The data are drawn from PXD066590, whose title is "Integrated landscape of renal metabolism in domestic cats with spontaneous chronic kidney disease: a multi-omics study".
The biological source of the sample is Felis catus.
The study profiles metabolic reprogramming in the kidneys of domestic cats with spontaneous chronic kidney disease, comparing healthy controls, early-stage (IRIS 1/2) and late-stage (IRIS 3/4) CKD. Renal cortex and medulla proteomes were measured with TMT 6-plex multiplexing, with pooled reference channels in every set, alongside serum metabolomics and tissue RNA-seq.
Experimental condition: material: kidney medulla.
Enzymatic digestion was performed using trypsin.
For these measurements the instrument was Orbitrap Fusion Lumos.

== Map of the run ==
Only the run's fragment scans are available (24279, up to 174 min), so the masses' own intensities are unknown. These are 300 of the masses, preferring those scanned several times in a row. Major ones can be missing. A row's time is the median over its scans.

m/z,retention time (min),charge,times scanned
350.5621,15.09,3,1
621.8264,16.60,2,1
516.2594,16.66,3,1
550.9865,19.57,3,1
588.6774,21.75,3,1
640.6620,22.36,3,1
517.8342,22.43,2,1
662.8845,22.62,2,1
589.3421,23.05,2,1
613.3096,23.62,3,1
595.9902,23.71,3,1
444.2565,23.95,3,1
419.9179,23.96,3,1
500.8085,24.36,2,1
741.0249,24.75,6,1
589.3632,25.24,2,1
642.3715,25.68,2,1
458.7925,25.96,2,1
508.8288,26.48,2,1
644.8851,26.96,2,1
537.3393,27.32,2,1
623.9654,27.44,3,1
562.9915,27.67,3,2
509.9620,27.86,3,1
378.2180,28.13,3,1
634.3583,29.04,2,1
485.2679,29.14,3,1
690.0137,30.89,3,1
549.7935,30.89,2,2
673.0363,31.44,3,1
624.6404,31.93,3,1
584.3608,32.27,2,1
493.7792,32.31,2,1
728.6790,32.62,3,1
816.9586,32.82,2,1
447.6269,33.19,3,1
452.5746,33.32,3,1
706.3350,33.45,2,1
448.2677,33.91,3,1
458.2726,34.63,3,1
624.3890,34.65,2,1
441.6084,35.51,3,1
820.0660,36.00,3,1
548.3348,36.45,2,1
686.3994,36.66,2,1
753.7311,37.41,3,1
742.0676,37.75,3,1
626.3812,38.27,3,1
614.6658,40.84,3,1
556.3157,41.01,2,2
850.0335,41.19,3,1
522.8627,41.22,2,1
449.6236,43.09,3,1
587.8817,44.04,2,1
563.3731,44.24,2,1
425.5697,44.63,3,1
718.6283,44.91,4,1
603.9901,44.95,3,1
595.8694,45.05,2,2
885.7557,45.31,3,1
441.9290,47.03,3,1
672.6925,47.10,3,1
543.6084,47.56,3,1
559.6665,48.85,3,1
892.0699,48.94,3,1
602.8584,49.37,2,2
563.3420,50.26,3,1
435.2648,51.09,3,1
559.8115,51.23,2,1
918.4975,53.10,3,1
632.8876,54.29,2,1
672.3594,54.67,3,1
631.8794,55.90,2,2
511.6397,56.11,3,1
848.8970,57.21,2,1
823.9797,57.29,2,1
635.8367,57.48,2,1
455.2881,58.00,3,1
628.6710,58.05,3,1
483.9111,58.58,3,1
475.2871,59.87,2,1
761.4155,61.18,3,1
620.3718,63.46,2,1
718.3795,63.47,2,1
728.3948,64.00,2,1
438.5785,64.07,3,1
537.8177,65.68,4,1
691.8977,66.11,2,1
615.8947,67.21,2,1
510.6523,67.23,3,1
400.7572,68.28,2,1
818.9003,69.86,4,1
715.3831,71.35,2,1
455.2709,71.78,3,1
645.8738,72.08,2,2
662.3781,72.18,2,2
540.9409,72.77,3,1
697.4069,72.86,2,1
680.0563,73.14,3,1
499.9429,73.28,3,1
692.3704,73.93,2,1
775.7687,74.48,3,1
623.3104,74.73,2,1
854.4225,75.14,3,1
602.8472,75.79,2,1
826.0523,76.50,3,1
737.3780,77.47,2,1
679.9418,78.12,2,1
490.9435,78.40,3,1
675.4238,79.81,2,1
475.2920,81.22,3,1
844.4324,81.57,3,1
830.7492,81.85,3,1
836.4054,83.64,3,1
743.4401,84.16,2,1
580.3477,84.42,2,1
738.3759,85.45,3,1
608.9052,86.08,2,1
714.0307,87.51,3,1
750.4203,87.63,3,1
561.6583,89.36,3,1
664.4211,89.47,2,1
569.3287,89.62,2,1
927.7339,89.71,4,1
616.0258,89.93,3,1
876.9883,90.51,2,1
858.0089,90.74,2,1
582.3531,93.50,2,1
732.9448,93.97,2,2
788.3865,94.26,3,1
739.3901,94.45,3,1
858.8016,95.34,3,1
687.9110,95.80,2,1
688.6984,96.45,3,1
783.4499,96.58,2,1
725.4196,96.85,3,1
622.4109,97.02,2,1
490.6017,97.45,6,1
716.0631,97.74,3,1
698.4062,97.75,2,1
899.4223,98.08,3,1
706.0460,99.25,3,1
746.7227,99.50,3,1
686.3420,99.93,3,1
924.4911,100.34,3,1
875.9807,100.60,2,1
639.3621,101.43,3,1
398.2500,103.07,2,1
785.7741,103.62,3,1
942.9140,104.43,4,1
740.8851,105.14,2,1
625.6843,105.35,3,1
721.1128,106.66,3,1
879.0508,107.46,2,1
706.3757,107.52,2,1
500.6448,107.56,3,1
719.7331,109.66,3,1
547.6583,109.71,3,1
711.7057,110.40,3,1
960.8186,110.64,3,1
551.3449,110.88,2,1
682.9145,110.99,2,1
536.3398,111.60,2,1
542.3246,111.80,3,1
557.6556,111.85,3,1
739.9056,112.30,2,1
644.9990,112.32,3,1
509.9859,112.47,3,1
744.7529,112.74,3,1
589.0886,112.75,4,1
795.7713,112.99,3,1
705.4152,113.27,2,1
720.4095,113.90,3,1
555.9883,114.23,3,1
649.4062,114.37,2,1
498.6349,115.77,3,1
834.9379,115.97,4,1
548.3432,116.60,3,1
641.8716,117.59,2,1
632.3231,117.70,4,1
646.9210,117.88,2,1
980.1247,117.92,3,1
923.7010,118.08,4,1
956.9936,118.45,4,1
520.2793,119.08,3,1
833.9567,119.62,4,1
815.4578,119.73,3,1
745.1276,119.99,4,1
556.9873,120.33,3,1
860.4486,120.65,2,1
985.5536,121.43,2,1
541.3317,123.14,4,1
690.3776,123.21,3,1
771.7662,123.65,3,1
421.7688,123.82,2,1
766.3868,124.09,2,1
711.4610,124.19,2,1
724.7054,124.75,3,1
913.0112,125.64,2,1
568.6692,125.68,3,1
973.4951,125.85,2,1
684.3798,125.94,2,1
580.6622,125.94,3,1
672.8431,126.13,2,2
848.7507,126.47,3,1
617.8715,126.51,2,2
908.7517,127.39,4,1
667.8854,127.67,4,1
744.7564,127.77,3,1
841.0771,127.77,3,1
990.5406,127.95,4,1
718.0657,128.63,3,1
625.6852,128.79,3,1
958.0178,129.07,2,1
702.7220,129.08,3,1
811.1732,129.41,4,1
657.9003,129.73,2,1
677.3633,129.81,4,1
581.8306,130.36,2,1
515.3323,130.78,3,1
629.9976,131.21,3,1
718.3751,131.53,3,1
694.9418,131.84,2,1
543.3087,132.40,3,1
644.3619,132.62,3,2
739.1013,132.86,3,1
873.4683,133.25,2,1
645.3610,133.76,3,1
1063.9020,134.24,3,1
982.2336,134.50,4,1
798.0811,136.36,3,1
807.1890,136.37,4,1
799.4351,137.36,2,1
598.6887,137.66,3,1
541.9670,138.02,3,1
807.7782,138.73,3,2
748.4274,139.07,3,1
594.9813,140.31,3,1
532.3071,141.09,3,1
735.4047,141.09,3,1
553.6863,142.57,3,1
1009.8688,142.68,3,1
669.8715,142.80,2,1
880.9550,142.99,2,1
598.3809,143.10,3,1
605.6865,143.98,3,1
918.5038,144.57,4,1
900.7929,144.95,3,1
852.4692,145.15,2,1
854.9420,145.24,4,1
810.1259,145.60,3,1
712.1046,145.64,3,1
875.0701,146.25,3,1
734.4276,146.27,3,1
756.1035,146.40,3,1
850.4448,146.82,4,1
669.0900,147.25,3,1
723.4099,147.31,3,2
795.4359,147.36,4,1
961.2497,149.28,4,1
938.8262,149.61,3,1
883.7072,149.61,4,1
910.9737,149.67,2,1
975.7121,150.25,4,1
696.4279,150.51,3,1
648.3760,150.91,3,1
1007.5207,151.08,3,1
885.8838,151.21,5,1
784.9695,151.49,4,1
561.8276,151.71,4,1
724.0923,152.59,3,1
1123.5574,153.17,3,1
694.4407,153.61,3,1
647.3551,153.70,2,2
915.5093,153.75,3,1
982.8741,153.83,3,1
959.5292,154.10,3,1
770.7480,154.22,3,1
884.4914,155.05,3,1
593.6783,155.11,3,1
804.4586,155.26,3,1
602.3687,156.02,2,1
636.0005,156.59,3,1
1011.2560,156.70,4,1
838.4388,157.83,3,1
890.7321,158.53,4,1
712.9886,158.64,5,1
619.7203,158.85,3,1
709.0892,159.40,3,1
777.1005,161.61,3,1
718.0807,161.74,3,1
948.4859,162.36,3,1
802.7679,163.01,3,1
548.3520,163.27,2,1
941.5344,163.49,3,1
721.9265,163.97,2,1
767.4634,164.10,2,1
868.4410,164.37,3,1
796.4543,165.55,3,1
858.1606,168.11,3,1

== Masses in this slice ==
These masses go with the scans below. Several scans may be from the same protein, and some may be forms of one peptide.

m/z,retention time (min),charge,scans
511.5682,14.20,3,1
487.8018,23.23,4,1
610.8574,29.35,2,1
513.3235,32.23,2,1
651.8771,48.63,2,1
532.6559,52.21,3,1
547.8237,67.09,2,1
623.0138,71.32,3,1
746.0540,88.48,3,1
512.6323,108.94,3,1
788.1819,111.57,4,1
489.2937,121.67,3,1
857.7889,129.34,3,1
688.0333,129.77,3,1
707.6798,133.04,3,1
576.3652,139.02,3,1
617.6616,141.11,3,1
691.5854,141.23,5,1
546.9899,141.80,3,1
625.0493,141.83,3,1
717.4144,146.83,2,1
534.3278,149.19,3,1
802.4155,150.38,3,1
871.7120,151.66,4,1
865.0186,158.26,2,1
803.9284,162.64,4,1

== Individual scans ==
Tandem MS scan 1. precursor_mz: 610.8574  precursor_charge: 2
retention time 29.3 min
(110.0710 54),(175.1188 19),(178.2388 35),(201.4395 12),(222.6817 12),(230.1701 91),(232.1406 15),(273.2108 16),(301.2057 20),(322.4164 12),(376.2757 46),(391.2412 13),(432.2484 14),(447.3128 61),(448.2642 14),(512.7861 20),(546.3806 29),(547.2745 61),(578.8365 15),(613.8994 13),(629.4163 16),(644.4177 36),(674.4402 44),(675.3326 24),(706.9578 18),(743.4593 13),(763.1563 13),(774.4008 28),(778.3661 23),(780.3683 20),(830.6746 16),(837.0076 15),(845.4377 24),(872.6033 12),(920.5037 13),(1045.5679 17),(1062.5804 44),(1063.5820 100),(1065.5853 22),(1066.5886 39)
Interpretation: (tmt)-AMDQVAK(tmt)
ID confidence: 99%
Could also be: none close
Marked peaks: 230.1701 whole tag, 547.2745 b3+, 447.3128 y2+, 376.2757 y1+, 674.4402 y4+, 546.3806 y3+, 774.4008 b5+, 675.3326 b4+, 845.4377 b6+, 301.2057 b1+, 273.2108 a1+, 432.2484 b2+, 920.5037 y6+

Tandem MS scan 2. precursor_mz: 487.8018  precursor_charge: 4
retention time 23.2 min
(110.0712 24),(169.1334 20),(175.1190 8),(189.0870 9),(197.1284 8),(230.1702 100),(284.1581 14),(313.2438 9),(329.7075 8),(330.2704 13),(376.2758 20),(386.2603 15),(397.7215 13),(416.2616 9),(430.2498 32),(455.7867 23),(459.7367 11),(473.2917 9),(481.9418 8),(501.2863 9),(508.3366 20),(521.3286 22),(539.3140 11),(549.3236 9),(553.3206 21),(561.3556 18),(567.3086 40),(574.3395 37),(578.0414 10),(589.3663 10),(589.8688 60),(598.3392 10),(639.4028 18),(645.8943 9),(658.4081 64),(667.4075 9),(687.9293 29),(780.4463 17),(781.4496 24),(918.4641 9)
Interpretation: TDK(tmt)PVYK(tmt)PGQK(tmt)
ID confidence: 99%
Could also be: none close
Marked peaks: 230.1702 whole tag, 658.4081 y4+, 589.8688 y6++, 574.3395 b3+, 687.9293 y8++, 376.2758 y1+, 508.3366 y5++, 639.4028 y7++, 561.3556 y3+, 578.0414 y9+++, 189.0870 a2+, 645.8943 b7++, 329.7075 y4++

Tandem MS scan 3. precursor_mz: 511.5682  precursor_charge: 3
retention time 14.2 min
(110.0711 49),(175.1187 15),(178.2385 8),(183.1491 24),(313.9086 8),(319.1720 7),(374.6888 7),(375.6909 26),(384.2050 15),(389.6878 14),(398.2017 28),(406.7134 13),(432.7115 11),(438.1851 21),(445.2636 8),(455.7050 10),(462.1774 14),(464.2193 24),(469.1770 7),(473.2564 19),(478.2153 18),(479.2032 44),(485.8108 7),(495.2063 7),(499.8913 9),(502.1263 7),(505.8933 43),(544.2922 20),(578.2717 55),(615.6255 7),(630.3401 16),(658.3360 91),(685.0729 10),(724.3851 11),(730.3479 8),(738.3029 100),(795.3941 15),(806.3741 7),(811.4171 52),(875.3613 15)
Interpretation: (tmt)-NEANHC(cam)VC(cam)GSR
ID confidence: 99%
Could also be: none close
Marked peaks: 738.3029 y6+, 658.3360 b4+, 578.2717 y5+, 110.0711 H immonium, 479.2032 y4+, 505.8933 prec-NH3+++, 398.2017 b5++, 438.1851 y7++, 544.2922 b3+, 473.2564 b2+, 478.2153 b6++, 630.3401 a4+, 175.1187 y1+, 875.3613 y7+, 795.3941 b5+, 389.6878 b5-NH3++, 462.1774 y4-NH3+, 445.2636 a2+, 319.1720 y3+, 495.2063 y8++

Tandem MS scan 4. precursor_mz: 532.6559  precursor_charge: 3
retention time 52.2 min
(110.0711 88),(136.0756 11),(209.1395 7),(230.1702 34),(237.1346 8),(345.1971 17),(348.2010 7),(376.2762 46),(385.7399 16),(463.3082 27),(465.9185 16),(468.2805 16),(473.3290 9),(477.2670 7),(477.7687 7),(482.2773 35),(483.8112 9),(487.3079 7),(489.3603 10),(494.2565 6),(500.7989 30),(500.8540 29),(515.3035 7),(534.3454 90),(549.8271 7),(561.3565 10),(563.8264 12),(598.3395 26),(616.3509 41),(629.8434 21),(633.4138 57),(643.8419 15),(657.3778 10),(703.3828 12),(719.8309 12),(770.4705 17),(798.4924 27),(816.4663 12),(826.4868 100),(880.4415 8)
Interpretation: (tmt)-N(deam)GITPLHVASK(tmt)
ID confidence: 99%
Could also be: none close
Marked peaks: 826.4868 b6+, 534.3454 y3+, 110.0711 H immonium, 633.4138 y4+, 376.2762 y1+, 616.3509 b4+, 482.2773 b7++, 230.1702 whole tag, 463.3082 y2+, 798.4924 a6+, 598.3395 b4-H2O+, 345.1971 b1+, 770.4705 y5+, 385.7399 y5++, 237.1346 int(HV), 487.3079 a3+, 348.2010 int(PLH), 515.3035 b3+, 209.1395 int(HV-CO)

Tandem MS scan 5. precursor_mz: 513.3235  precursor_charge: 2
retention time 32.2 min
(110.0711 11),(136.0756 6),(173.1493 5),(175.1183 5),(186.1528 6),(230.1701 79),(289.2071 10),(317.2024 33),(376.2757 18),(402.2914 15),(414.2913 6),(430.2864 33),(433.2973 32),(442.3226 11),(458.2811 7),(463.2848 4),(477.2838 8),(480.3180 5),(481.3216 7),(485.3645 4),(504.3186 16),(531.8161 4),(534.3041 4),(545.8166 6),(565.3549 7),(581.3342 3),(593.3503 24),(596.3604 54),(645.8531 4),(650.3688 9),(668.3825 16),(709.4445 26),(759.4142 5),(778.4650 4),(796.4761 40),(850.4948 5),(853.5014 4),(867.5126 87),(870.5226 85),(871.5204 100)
Interpretation: none found

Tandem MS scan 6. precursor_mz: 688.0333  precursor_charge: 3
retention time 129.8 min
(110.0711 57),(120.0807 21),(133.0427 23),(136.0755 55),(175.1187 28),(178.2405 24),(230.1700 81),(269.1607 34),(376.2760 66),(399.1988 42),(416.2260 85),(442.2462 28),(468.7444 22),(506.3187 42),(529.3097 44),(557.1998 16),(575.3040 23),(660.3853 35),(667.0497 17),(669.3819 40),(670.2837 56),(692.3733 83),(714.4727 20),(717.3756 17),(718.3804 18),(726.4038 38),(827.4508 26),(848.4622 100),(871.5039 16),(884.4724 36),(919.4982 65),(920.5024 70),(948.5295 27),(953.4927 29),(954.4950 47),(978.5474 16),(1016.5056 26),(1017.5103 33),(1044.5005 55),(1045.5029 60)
Interpretation: (tmt)-YLYGTGC(cam)VAGVYLPGSR
ID confidence: 90%
Could also be: none close
Marked peaks: 848.4622 y8+, 416.2260 y4+, 692.3733 y6+, 230.1700 whole tag, 920.5024 y9+ M+1, 919.4982 y9+, 1045.5029 b7+ M+1, 136.0755 Y immonium, 1044.5005 b7+, 529.3097 y5+, 506.3187 b2+, 399.1988 y4-NH3+, 669.3819 b3+, 726.4038 b4+, 884.4724 b6+, 1017.5103 a7+ M+1, 175.1187 y1+, 1016.5056 a7+, 827.4508 b5+, 133.0427 C(cam) immonium

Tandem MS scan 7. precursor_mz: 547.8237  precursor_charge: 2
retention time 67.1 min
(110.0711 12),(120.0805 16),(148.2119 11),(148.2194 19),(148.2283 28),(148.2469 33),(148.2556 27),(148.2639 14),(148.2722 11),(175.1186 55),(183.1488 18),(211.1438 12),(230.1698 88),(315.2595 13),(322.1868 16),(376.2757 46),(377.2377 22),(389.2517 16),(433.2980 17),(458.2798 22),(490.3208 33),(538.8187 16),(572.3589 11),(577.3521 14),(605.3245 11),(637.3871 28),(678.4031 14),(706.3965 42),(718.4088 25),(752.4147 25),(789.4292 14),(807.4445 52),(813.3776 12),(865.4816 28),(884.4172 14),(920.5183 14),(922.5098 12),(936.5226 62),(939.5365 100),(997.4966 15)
Interpretation: (tmt)-FISETLR
ID confidence: 99%
Could also be: none close
Marked peaks: 230.1698 whole tag, 175.1186 y1+, 807.4445 b5+, 706.3965 b4+, 490.3208 b2+, 718.4088 y6+, 377.2377 b1+, 120.0805 F immonium, 538.8187 prec-H2O++, 389.2517 y3+, 577.3521 b3+, 789.4292 b5-H2O+, 678.4031 a4+, 605.3245 y5+

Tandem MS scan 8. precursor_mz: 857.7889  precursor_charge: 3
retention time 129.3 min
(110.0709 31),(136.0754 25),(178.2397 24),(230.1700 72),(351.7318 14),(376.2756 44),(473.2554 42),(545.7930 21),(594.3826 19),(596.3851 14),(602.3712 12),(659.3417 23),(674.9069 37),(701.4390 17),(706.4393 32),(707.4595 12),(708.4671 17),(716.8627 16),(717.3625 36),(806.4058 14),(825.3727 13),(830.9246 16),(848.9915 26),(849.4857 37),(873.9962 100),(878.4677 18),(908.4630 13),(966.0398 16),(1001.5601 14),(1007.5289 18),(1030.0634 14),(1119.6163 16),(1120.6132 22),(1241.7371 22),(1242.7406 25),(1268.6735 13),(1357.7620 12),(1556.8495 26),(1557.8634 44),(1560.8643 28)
Interpretation: (tmt)-AMEGIFIK(tmt)PSVDPSAGHDEL
ID confidence: 90%
Could also be: none close
Marked peaks: 873.9962 b12++, 230.1700 whole tag, 674.9069 b8++, 110.0709 H immonium, 878.4677 b6+, 966.0398 b14++, 1030.0634 b16++, 1001.5601 b15++, 825.3727 y8+

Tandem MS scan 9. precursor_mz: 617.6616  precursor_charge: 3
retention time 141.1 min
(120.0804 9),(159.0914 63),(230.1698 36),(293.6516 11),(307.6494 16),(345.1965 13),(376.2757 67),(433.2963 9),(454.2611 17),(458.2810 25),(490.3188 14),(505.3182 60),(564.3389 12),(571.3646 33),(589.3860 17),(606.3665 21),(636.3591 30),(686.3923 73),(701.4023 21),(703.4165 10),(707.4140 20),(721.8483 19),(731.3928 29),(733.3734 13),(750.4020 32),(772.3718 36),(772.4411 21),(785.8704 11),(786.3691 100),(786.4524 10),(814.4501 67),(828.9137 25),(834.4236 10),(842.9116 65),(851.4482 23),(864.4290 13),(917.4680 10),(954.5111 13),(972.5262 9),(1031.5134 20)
Interpretation: (tmt)-DILDQWTNMEK(tmt)
ID confidence: 99%
Could also be: none close
Marked peaks: 686.3923 b4+, 814.4501 b5+, 376.2757 y1+, 159.0914 W immonium, 505.3182 y2+, 230.1698 whole tag, 571.3646 b3+, 750.4020 y4+, 636.3591 y3+, 458.2810 b2+, 851.4482 y5+, 733.3734 y4-NH3+, 345.1965 b1+, 786.4524 a5+, 834.4236 y5-NH3+

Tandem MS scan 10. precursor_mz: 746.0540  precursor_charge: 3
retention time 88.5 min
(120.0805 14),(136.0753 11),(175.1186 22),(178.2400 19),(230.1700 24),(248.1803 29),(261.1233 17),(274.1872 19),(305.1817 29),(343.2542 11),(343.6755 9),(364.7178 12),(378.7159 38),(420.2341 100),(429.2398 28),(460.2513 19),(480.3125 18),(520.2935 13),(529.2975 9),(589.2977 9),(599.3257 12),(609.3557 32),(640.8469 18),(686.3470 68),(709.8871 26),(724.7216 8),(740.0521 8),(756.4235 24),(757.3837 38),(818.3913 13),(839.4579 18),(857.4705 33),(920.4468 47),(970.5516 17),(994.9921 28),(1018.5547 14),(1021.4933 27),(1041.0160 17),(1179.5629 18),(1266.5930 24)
Interpretation: (tmt)-LHEFTISGTTYAPEGEVR
ID confidence: 99%
Could also be: none close
Marked peaks: 420.2341 b5-H2O++, 686.3470 y6+, 920.4468 y8+, 378.7159 b4++, 757.3837 y7+, 857.4705 b5+, 609.3557 b3+, 305.1817 b3++, 429.2398 b5++, 1021.4933 y9+, 1266.5930 y12+, 756.4235 b4+, 230.1700 whole tag, 175.1186 y1+, 274.1872 y2+, 460.2513 y4+, 1179.5629 y11+, 839.4579 b5-H2O+, 480.3125 b2+, 970.5516 b6+, 120.0805 F immonium, 520.2935 b7-H2O++, 599.3257 b9-H2O++, 136.0753 Y immonium, 343.2542 b1+, 529.2975 b7++, 343.6755 y6++, 589.2977 y5+, 740.0521 prec-H2O+++

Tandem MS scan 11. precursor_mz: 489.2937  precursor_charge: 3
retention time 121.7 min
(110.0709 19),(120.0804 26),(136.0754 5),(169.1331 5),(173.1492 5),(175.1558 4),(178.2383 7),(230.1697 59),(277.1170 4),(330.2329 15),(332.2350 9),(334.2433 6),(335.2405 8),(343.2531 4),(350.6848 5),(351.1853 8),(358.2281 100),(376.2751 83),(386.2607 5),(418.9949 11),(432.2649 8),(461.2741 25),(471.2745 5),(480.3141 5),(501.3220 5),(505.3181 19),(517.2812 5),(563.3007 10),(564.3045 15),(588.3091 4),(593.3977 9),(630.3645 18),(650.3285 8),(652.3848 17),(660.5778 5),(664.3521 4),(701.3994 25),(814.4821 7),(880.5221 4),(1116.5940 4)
Interpretation: (tmt)-LSAEAIFEK(tmt)
ID confidence: 99%
Could also be: none close
Marked peaks: 376.2751 y1+, 230.1697 whole tag, 120.0804 F immonium, 701.3994 b5+, 505.3181 y2+, 630.3645 b4+, 652.3848 y3+, 814.4821 b6+, 501.3220 b3+, 343.2531 b1+

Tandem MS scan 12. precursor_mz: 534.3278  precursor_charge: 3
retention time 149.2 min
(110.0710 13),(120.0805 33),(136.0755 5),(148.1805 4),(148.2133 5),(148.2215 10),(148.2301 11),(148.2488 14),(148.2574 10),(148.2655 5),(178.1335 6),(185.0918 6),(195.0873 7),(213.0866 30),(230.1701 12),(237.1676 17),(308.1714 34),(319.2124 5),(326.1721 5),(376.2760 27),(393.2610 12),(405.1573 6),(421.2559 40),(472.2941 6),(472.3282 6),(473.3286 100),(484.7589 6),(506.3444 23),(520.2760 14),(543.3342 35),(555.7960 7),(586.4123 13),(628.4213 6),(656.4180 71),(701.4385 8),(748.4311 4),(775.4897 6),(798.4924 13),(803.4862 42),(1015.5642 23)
Interpretation: (tmt)-LEALFPDLPK(tmt)
ID confidence: 99%
Could also be: none close
Marked peaks: 473.3286 y2+, 656.4180 b4+, 803.4862 b5+, 543.3342 b3+, 120.0805 F immonium, 213.0866 int(PD), 376.2760 y1+, 1015.5642 b7+, 237.1676 y2++, 798.4924 y5+, 586.4123 y3+, 230.1701 whole tag, 701.4385 y4+, 185.0918 int(PD-CO), 628.4213 a4+, 472.2941 b2+, 775.4897 a5+, 326.1721 int(PDL)

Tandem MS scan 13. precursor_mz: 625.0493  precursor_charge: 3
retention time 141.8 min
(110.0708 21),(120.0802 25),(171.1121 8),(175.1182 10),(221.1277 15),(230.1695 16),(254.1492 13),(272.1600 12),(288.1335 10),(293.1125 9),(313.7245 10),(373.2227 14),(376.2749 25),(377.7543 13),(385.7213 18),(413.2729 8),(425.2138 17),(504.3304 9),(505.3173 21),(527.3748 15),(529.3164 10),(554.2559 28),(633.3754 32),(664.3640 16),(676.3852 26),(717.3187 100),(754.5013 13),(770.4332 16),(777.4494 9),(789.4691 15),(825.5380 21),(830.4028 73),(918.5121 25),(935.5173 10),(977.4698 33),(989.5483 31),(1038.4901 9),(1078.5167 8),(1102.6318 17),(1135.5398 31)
Interpretation: (tmt)-VVVVQAISALC(cam)QK(tmt)
ID confidence: 99%
Could also be: none close
Marked peaks: 376.2749 y1+, 825.5380 b6+, 664.3640 y3+, 230.1695 whole tag, 527.3748 b3+, 754.5013 b5+, 935.5173 y6+, 777.4494 y4+, 504.3304 y2+
Likely co-fragmented peptide: (tmt)-LDAFIEALHQEK(tmt), charge 3, m/z 624.69; its peaks: 505.3173 y2+, 529.3164 b3+, 633.3754 y3+, 676.3852 b4+, 770.4332 y4+, 789.4691 b5+, 918.5121 b6+, 989.5483 b7+, 1102.6318 b8+

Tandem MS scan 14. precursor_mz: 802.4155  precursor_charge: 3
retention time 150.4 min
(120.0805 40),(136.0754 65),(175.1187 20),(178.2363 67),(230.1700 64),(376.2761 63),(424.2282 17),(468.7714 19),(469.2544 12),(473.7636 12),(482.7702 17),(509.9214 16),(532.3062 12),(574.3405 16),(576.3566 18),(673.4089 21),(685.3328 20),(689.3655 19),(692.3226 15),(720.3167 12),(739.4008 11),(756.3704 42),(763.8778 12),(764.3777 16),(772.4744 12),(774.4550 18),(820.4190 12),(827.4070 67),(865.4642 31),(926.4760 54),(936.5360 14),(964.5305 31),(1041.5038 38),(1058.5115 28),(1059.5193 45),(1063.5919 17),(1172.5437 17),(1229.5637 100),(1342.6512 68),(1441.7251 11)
Interpretation: AGYTDK(tmt)VVIGMDVAASEFFR
ID confidence: 99%
Could also be: none close
Marked peaks: 1229.5637 y11+, 1342.6512 y12+, 827.4070 y7+, 136.0754 Y immonium, 230.1700 whole tag, 926.4760 y8+, 756.3704 y6+, 120.0805 F immonium, 1041.5038 y9+, 964.5305 b7+, 865.4642 b6+, 673.4089 int(TDK(tmt)V), 685.3328 y5+, 175.1187 y1+, 1172.5437 y10+, 1063.5919 b8+, 424.2282 b6-H2O++, 482.7702 b7++, 574.3405 int(TDK(tmt)), 936.5360 a7+, 532.3062 b8++, 469.2544 y3+, 473.7636 b7-H2O++, 1441.7251 y13+

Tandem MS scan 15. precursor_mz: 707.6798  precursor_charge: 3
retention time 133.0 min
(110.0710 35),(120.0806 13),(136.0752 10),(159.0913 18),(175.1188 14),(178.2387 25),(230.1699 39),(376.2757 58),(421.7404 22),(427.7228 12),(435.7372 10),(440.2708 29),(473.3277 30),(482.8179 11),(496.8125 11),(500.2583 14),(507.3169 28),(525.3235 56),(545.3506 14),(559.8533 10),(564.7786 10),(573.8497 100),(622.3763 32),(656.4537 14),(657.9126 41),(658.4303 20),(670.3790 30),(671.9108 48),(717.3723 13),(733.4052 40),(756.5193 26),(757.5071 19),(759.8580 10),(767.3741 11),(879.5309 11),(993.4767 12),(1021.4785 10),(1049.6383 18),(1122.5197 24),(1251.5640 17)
Interpretation: (tmt)-FLQDHEEFENWLER
ID confidence: 99%
Could also be: none close
Marked peaks: 733.4052 b4+, 230.1699 whole tag, 110.0710 H immonium, 1122.5197 y8+, 159.0913 W immonium, 1251.5640 y9+, 500.2583 b6++, 175.1188 y1+, 120.0806 F immonium, 717.3723 y5+, 993.4767 y7+, 564.7786 b7++, 759.8580 b10++, 435.7372 b5++

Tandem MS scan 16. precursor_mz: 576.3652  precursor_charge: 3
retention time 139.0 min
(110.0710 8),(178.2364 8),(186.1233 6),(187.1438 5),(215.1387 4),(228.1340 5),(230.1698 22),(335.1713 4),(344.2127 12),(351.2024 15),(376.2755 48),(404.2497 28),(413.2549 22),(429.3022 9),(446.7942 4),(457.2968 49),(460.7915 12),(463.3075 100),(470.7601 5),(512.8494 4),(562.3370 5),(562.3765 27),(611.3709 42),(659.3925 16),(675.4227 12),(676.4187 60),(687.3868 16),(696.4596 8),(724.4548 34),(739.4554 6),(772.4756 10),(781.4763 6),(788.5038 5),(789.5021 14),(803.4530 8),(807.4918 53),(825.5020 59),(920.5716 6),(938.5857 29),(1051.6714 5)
Interpretation: (tmt)-NIPGITLLNVSK(tmt)
ID confidence: 99%
Could also be: none close
Marked peaks: 463.3075 y2+, 676.4187 y4+, 825.5020 b6+, 807.4918 b6-H2O+, 457.2968 b2+, 376.2755 y1+, 611.3709 b4+, 724.4548 b5+, 938.5857 b7+, 562.3765 y3+, 230.1698 whole tag, 659.3925 y4-NH3+, 789.5021 y5+, 344.2127 b1+, 772.4756 y5-NH3+, 429.3022 a2+, 696.4596 a5+, 920.5716 b7-H2O+, 228.1340 int(LN), 187.1438 int(IT-CO), 1051.6714 b8+, 215.1387 int(IT)
Likely co-fragmented peptide: (tmt)-M(ox)ELLAHLLGEK(tmt), charge 3, m/z 576.68; its peaks: 562.3370 y3+, 675.4227 y4+, 788.5038 y5+, 803.4530 b5+

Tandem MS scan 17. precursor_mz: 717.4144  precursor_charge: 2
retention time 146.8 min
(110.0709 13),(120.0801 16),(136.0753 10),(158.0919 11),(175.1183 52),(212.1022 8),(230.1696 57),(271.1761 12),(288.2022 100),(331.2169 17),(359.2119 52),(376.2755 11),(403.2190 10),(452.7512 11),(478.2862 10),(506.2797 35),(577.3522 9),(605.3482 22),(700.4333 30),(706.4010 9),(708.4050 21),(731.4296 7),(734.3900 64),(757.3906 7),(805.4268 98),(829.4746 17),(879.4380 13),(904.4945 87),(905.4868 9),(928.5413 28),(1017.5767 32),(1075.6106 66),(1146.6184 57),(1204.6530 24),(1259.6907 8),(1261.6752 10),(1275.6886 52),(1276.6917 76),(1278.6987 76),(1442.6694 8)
Interpretation: (tmt)-EFVEAVLELR
ID confidence: 99%
Could also be: none close
Marked peaks: 288.2022 y2+, 805.4268 b5+, 904.4945 b6+, 1075.6106 y9+, 734.3900 b4+, 230.1696 whole tag, 1146.6184 b8+, 175.1183 y1+, 359.2119 b1+, 506.2797 b2+, 1017.5767 b7+, 700.4333 y6+, 928.5413 y8+, 605.3482 b3+, 708.4050 prec-H2O++, 331.2169 a1+, 829.4746 y7+, 120.0801 F immonium, 271.1761 y2-NH3+, 158.0919 y1-NH3+, 478.2862 a2+, 577.3522 a3+

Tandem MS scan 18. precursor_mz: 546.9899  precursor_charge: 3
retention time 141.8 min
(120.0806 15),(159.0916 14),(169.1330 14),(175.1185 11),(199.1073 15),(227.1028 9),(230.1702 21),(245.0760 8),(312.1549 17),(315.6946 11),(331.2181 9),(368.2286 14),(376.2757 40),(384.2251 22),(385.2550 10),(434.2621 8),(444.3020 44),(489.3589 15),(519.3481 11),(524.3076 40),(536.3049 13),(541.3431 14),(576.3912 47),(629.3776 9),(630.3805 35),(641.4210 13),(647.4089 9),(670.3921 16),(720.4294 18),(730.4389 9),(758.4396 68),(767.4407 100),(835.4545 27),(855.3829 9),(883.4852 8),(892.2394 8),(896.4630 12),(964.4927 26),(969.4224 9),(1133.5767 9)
Interpretation: (tmt)-TLWQIPEGVPLR picked at isotope +1
ID confidence: 99%
Could also be: none close
Marked peaks: 767.4407 y7+, 758.4396 b4+, 444.3020 b2+, 630.3805 b3+, 384.2251 y7++, 230.1702 whole tag, 670.3921 y6+, 199.1073 int(PE-CO), 541.3431 y5+, 368.2286 y3-NH3+, 159.0916 W immonium, 175.1185 y1+, 385.2550 y3+, 227.1028 int(PE), 331.2181 b1+

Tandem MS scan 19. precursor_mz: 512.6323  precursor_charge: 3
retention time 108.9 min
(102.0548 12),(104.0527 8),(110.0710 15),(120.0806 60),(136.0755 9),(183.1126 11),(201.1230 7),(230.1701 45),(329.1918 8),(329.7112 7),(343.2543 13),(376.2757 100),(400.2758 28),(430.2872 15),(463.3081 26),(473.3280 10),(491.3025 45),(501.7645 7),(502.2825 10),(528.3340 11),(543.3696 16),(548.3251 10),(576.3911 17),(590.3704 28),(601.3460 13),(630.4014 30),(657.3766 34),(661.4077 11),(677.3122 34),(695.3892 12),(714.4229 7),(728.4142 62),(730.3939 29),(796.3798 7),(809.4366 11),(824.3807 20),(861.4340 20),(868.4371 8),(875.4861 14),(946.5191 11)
Interpretation: (tmt)-ANLEAFAVDK(tmt)
ID confidence: 99%
Could also be: none close
Marked peaks: 376.2757 y1+, 728.4142 b5+, 120.0806 F immonium, 230.1701 whole tag, 491.3025 y2+, 657.3766 b4+, 590.3704 y3+, 875.4861 b6+, 102.0548 E immonium, 528.3340 b3+, 661.4077 y4+, 946.5191 b7+

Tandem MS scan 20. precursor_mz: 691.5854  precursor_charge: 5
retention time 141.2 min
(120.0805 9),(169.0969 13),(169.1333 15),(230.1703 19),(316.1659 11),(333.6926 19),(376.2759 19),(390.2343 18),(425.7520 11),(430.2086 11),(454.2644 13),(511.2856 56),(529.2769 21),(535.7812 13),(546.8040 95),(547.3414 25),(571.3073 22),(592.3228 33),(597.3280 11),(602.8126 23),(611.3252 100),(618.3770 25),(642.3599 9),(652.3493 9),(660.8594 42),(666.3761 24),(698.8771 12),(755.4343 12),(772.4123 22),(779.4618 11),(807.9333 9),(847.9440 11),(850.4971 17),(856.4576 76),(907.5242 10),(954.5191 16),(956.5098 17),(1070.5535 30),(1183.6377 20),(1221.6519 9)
Interpretation: (tmt)-HIADLAGNAEVILPVPAFNVINGGSHAGNK(tmt)
ID confidence: 99%
Could also be: none close
Marked peaks: 611.3252 b10++, 546.8040 b9++, 856.4576 y15++, 511.2856 b8++, 660.8594 b11++, 592.3228 y10++, 1070.5535 y9+, 618.3770 y4+, 547.3414 y3+, 666.3761 b4+, 602.8126 b10-NH3++, 571.3073 y15+++, 772.4123 y13++, 529.2769 int(PAFNV), 1183.6377 y10+, 376.2759 y1+, 333.6926 b4++, 230.1703 whole tag, 390.2343 b5++, 956.5098 y8+, 850.4971 b6+, 954.5191 y17++, 169.0969 int(PA), 454.2644 b7++, 535.7812 y9++, 698.8771 y12++, 755.4343 y5+, 847.9440 y15-NH3++, 779.4618 b5+, 425.7520 b6++, 430.2086 int(PAFN), 316.1659 int(PAF), 907.5242 b7+, 807.9333 y14++, 120.0805 F immonium, 1221.6519 b10+, 652.3493 b11-NH3++, 642.3599 int(PAFNVI)

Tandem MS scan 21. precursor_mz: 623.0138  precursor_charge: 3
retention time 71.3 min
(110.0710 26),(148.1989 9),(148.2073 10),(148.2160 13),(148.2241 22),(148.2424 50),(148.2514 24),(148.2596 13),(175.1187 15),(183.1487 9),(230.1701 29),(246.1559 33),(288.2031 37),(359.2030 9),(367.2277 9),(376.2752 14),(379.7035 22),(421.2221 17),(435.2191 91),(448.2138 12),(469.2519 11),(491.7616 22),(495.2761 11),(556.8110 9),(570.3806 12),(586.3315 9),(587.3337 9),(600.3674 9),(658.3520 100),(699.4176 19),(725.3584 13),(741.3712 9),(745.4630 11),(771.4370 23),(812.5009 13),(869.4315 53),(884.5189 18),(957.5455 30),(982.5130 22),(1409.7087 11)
Interpretation: (tmt)-HETSGQLLLPLSDAR picked at isotope +1
ID confidence: 99%
Could also be: none close
Marked peaks: 658.3520 y6+, 435.2191 b6++, 869.4315 b6+, 246.1559 y2+, 230.1701 whole tag, 110.0710 H immonium, 771.4370 y7+, 491.7616 b7++, 982.5130 b7+, 884.5189 y8+, 175.1187 y1+, 448.2138 y4+, 741.3712 b5+, 367.2277 b1+

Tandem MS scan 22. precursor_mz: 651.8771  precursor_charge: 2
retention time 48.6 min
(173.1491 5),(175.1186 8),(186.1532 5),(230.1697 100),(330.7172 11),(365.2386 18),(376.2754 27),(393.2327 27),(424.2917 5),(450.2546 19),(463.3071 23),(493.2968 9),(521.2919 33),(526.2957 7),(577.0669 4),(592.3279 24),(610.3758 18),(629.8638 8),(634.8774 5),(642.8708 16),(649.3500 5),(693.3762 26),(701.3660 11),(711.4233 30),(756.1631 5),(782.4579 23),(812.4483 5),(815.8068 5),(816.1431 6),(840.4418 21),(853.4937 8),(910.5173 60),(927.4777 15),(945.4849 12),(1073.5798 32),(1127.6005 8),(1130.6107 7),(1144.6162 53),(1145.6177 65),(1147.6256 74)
Interpretation: (tmt)-YGAATFSK(tmt)
ID confidence: 99%
Could also be: none close
Marked peaks: 230.1697 whole tag, 910.5173 y7+, 521.2919 b3+, 711.4233 y4+, 393.2327 b1+, 376.2754 y1+, 693.3762 b5+, 592.3279 b4+, 782.4579 y5+, 463.3071 y2+, 840.4418 b6+, 450.2546 b2+, 610.3758 y3+, 365.2386 a1+, 642.8708 prec-H2O++, 927.4777 b7+, 493.2968 a3+, 853.4937 y6+, 812.4483 a6+

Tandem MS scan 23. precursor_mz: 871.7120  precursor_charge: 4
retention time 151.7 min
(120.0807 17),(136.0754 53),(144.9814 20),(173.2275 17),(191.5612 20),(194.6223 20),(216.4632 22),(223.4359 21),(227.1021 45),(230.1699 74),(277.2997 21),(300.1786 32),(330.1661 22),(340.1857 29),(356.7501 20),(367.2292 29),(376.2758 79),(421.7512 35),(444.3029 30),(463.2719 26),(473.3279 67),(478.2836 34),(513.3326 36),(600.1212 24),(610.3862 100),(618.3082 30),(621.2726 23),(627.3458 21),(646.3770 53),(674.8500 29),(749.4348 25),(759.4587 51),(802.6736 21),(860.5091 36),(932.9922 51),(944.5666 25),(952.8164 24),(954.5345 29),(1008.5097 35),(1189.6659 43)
Interpretation: (tmt)-TFPALTTLDLSDNPGLGEDGLTAALC(cam)PHK(tmt) picked at isotope +1
ID confidence: 90%
Could also be: none close
Marked peaks: 610.3862 y3+, 376.2758 y1+, 230.1699 whole tag, 646.3770 b4+, 759.4587 b5+, 932.9922 y16++, 1189.6659 b9+, 860.5091 b6+, 513.3326 y2+, 478.2836 b2+, 954.5345 y6+, 330.1661 int(TLD), 120.0807 F immonium

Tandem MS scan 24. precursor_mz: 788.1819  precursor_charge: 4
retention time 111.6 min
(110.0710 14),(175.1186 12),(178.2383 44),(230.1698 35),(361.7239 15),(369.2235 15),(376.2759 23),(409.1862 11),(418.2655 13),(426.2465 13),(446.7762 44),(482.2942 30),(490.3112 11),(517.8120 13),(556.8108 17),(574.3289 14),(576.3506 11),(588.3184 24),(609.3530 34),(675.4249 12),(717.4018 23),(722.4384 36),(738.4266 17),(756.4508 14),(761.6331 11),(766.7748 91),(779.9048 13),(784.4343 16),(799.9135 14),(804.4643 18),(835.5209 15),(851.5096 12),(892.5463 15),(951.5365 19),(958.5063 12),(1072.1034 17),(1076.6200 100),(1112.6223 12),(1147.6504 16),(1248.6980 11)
Interpretation: (tmt)-HELLLGAAGSGPGAGQQQTAPGALLQAGPPR
ID confidence: 90%
Could also be: none close
Marked peaks: 1076.6200 y11+, 446.7762 b6++, 722.4384 b4+, 230.1698 whole tag, 609.3530 b3+, 482.2942 b7++, 738.4266 y7+, 1147.6504 y12+, 892.5463 b6+, 369.2235 y3+, 835.5209 b5+, 361.7239 b4++, 110.0710 H immonium, 574.3289 y12++, 517.8120 b8++, 418.2655 b5++, 426.2465 y4+, 851.5096 y8+, 175.1186 y1+, 1248.6980 y13+

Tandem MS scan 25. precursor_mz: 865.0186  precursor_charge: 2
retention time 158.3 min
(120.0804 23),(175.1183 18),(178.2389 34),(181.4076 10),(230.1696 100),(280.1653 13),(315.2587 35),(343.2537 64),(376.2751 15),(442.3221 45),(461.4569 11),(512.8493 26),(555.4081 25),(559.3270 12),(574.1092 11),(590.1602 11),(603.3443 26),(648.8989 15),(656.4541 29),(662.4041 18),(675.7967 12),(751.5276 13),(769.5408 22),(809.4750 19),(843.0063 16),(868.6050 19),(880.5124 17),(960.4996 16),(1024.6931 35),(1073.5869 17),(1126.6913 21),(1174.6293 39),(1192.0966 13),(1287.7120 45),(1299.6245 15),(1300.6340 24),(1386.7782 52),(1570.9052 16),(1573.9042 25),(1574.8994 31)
Interpretation: (tmt)-IVITIVEEVETVR
ID confidence: 99%
Could also be: none close
Marked peaks: 230.1696 whole tag, 343.2537 b1+, 1386.7782 y12+, 1287.7120 y11+, 442.3221 b2+, 1174.6293 y10+, 315.2587 a1+, 656.4541 b4+, 603.3443 y5+, 555.4081 b3+, 769.5408 b5+, 1126.6913 b8+, 868.6050 b6+, 175.1183 y1+, 1073.5869 y9+, 960.4996 y8+, 751.5276 b5-H2O+

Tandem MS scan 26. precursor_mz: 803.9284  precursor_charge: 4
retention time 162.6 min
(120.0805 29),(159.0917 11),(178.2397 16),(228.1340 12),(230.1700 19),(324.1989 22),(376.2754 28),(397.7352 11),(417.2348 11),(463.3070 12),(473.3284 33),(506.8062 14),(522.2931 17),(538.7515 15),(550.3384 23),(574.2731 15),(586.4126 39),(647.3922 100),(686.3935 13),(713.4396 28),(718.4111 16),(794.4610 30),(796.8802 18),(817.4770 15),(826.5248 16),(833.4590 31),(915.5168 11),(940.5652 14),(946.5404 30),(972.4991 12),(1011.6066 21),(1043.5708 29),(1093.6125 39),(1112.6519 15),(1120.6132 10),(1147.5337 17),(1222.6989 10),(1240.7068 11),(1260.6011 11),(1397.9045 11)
Interpretation: (tmt)-LLQELNATQFNITDEIMSQFPSSK(tmt)
ID confidence: 90%
Could also be: none close
Marked peaks: 647.3922 y4+, 794.4610 y5+, 120.0805 F immonium, 376.2754 y1+, 713.4396 b4+, 550.3384 y3+, 324.1989 y4++, 1011.6066 b7+, 230.1700 whole tag, 826.5248 b5+, 1112.6519 b8+, 940.5652 b6+, 228.1340 int(LN), 463.3070 y2+, 1240.7068 b9+, 397.7352 y5++, 1222.6989 b9-H2O+

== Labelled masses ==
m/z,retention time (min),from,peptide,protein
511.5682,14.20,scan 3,(tmt)-NEANHC(cam)VC(cam)GSR,PZP
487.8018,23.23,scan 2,TDK(tmt)PVYK(tmt)PGQK(tmt),PZP
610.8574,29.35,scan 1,(tmt)-AMDQVAK(tmt),ADIRF
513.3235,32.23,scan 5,no label,-
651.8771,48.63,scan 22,(tmt)-YGAATFSK(tmt),PZP
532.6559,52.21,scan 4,(tmt)-N(deam)GITPLHVASK(tmt),ANK2
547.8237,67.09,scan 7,(tmt)-FISETLR,PYGM
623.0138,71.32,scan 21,(tmt)-HETSGQLLLPLSDAR picked at isotope +1,PYGM
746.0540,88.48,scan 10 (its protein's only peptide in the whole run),(tmt)-LHEFTISGTTYAPEGEVR,a variant or close relative of ATP2A2 (rests on one peptide)
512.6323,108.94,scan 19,(tmt)-ANLEAFAVDK(tmt),KIF5B
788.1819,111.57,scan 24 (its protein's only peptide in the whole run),(tmt)-HELLLGAAGSGPGAGQQQTAPGALLQAGPPR,SNRNP40 (rests on one peptide)
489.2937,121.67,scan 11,(tmt)-LSAEAIFEK(tmt),PRUNE1
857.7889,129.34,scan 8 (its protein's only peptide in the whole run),(tmt)-AMEGIFIK(tmt)PSVDPSAGHDEL,SDF2L1 (rests on one peptide)
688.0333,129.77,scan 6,(tmt)-YLYGTGC(cam)VAGVYLPGSR,PYGM
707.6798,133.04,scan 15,(tmt)-FLQDHEEFENWLER,MACF1
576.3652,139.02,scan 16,(tmt)-NIPGITLLNVSK(tmt),RPL4
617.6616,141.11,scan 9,(tmt)-DILDQWTNMEK(tmt),ACSM3
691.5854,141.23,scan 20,(tmt)-HIADLAGNAEVILPVPAFNVINGGSHAGNK(tmt),ENO1
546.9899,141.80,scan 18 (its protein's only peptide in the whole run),(tmt)-TLWQIPEGVPLR picked at isotope +1,Enoyl reductase (ER) domain-containing protein (A0ABI7WMG4) (rests on one peptide)
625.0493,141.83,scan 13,(tmt)-VVVVQAISALC(cam)QK(tmt),COPG1
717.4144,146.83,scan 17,(tmt)-EFVEAVLELR,MACROH2A1
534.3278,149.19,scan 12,(tmt)-LEALFPDLPK(tmt),PRUNE1
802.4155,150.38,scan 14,AGYTDK(tmt)VVIGMDVAASEFFR,ENO1
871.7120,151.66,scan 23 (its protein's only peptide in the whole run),(tmt)-TFPALTTLDLSDNPGLGEDGLTAALC(cam)PHK(tmt) picked at isotope +1,CD14 (rests on one peptide)
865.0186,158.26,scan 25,(tmt)-IVITIVEEVETVR,PYGM
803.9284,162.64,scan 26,(tmt)-LLQELNATQFNITDEIMSQFPSSK(tmt),SLC5A2

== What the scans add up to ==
- Scans 2, 3 and 22: 3 peptides of Pregnancy zone protein-like (PZP, A0ABI7YCX2). These scans cover residues 130-140, 849-859 and 1272-1279 of its 1485 residues.
- Scans 6, 7, 21 and 25: 4 peptides of Plectin (PYGM, A0ABI7VTX6). These scans cover residues 1722-1728, 3673-3685, 4071-4087 and 4253-4267 of its 4933 residues.
- Scans 11 and 12: 2 peptides of DHHA2 domain-containing protein (PRUNE1, A0ABI8A2M2). These scans cover residues 206-215 and 433-441 of its 458 residues.
- Scans 14 and 20: 2 peptides of phosphopyruvate hydratase (ENO1, A0ABI8AHC4). These scans cover residues 133-162 and 234-253 of its 438 residues.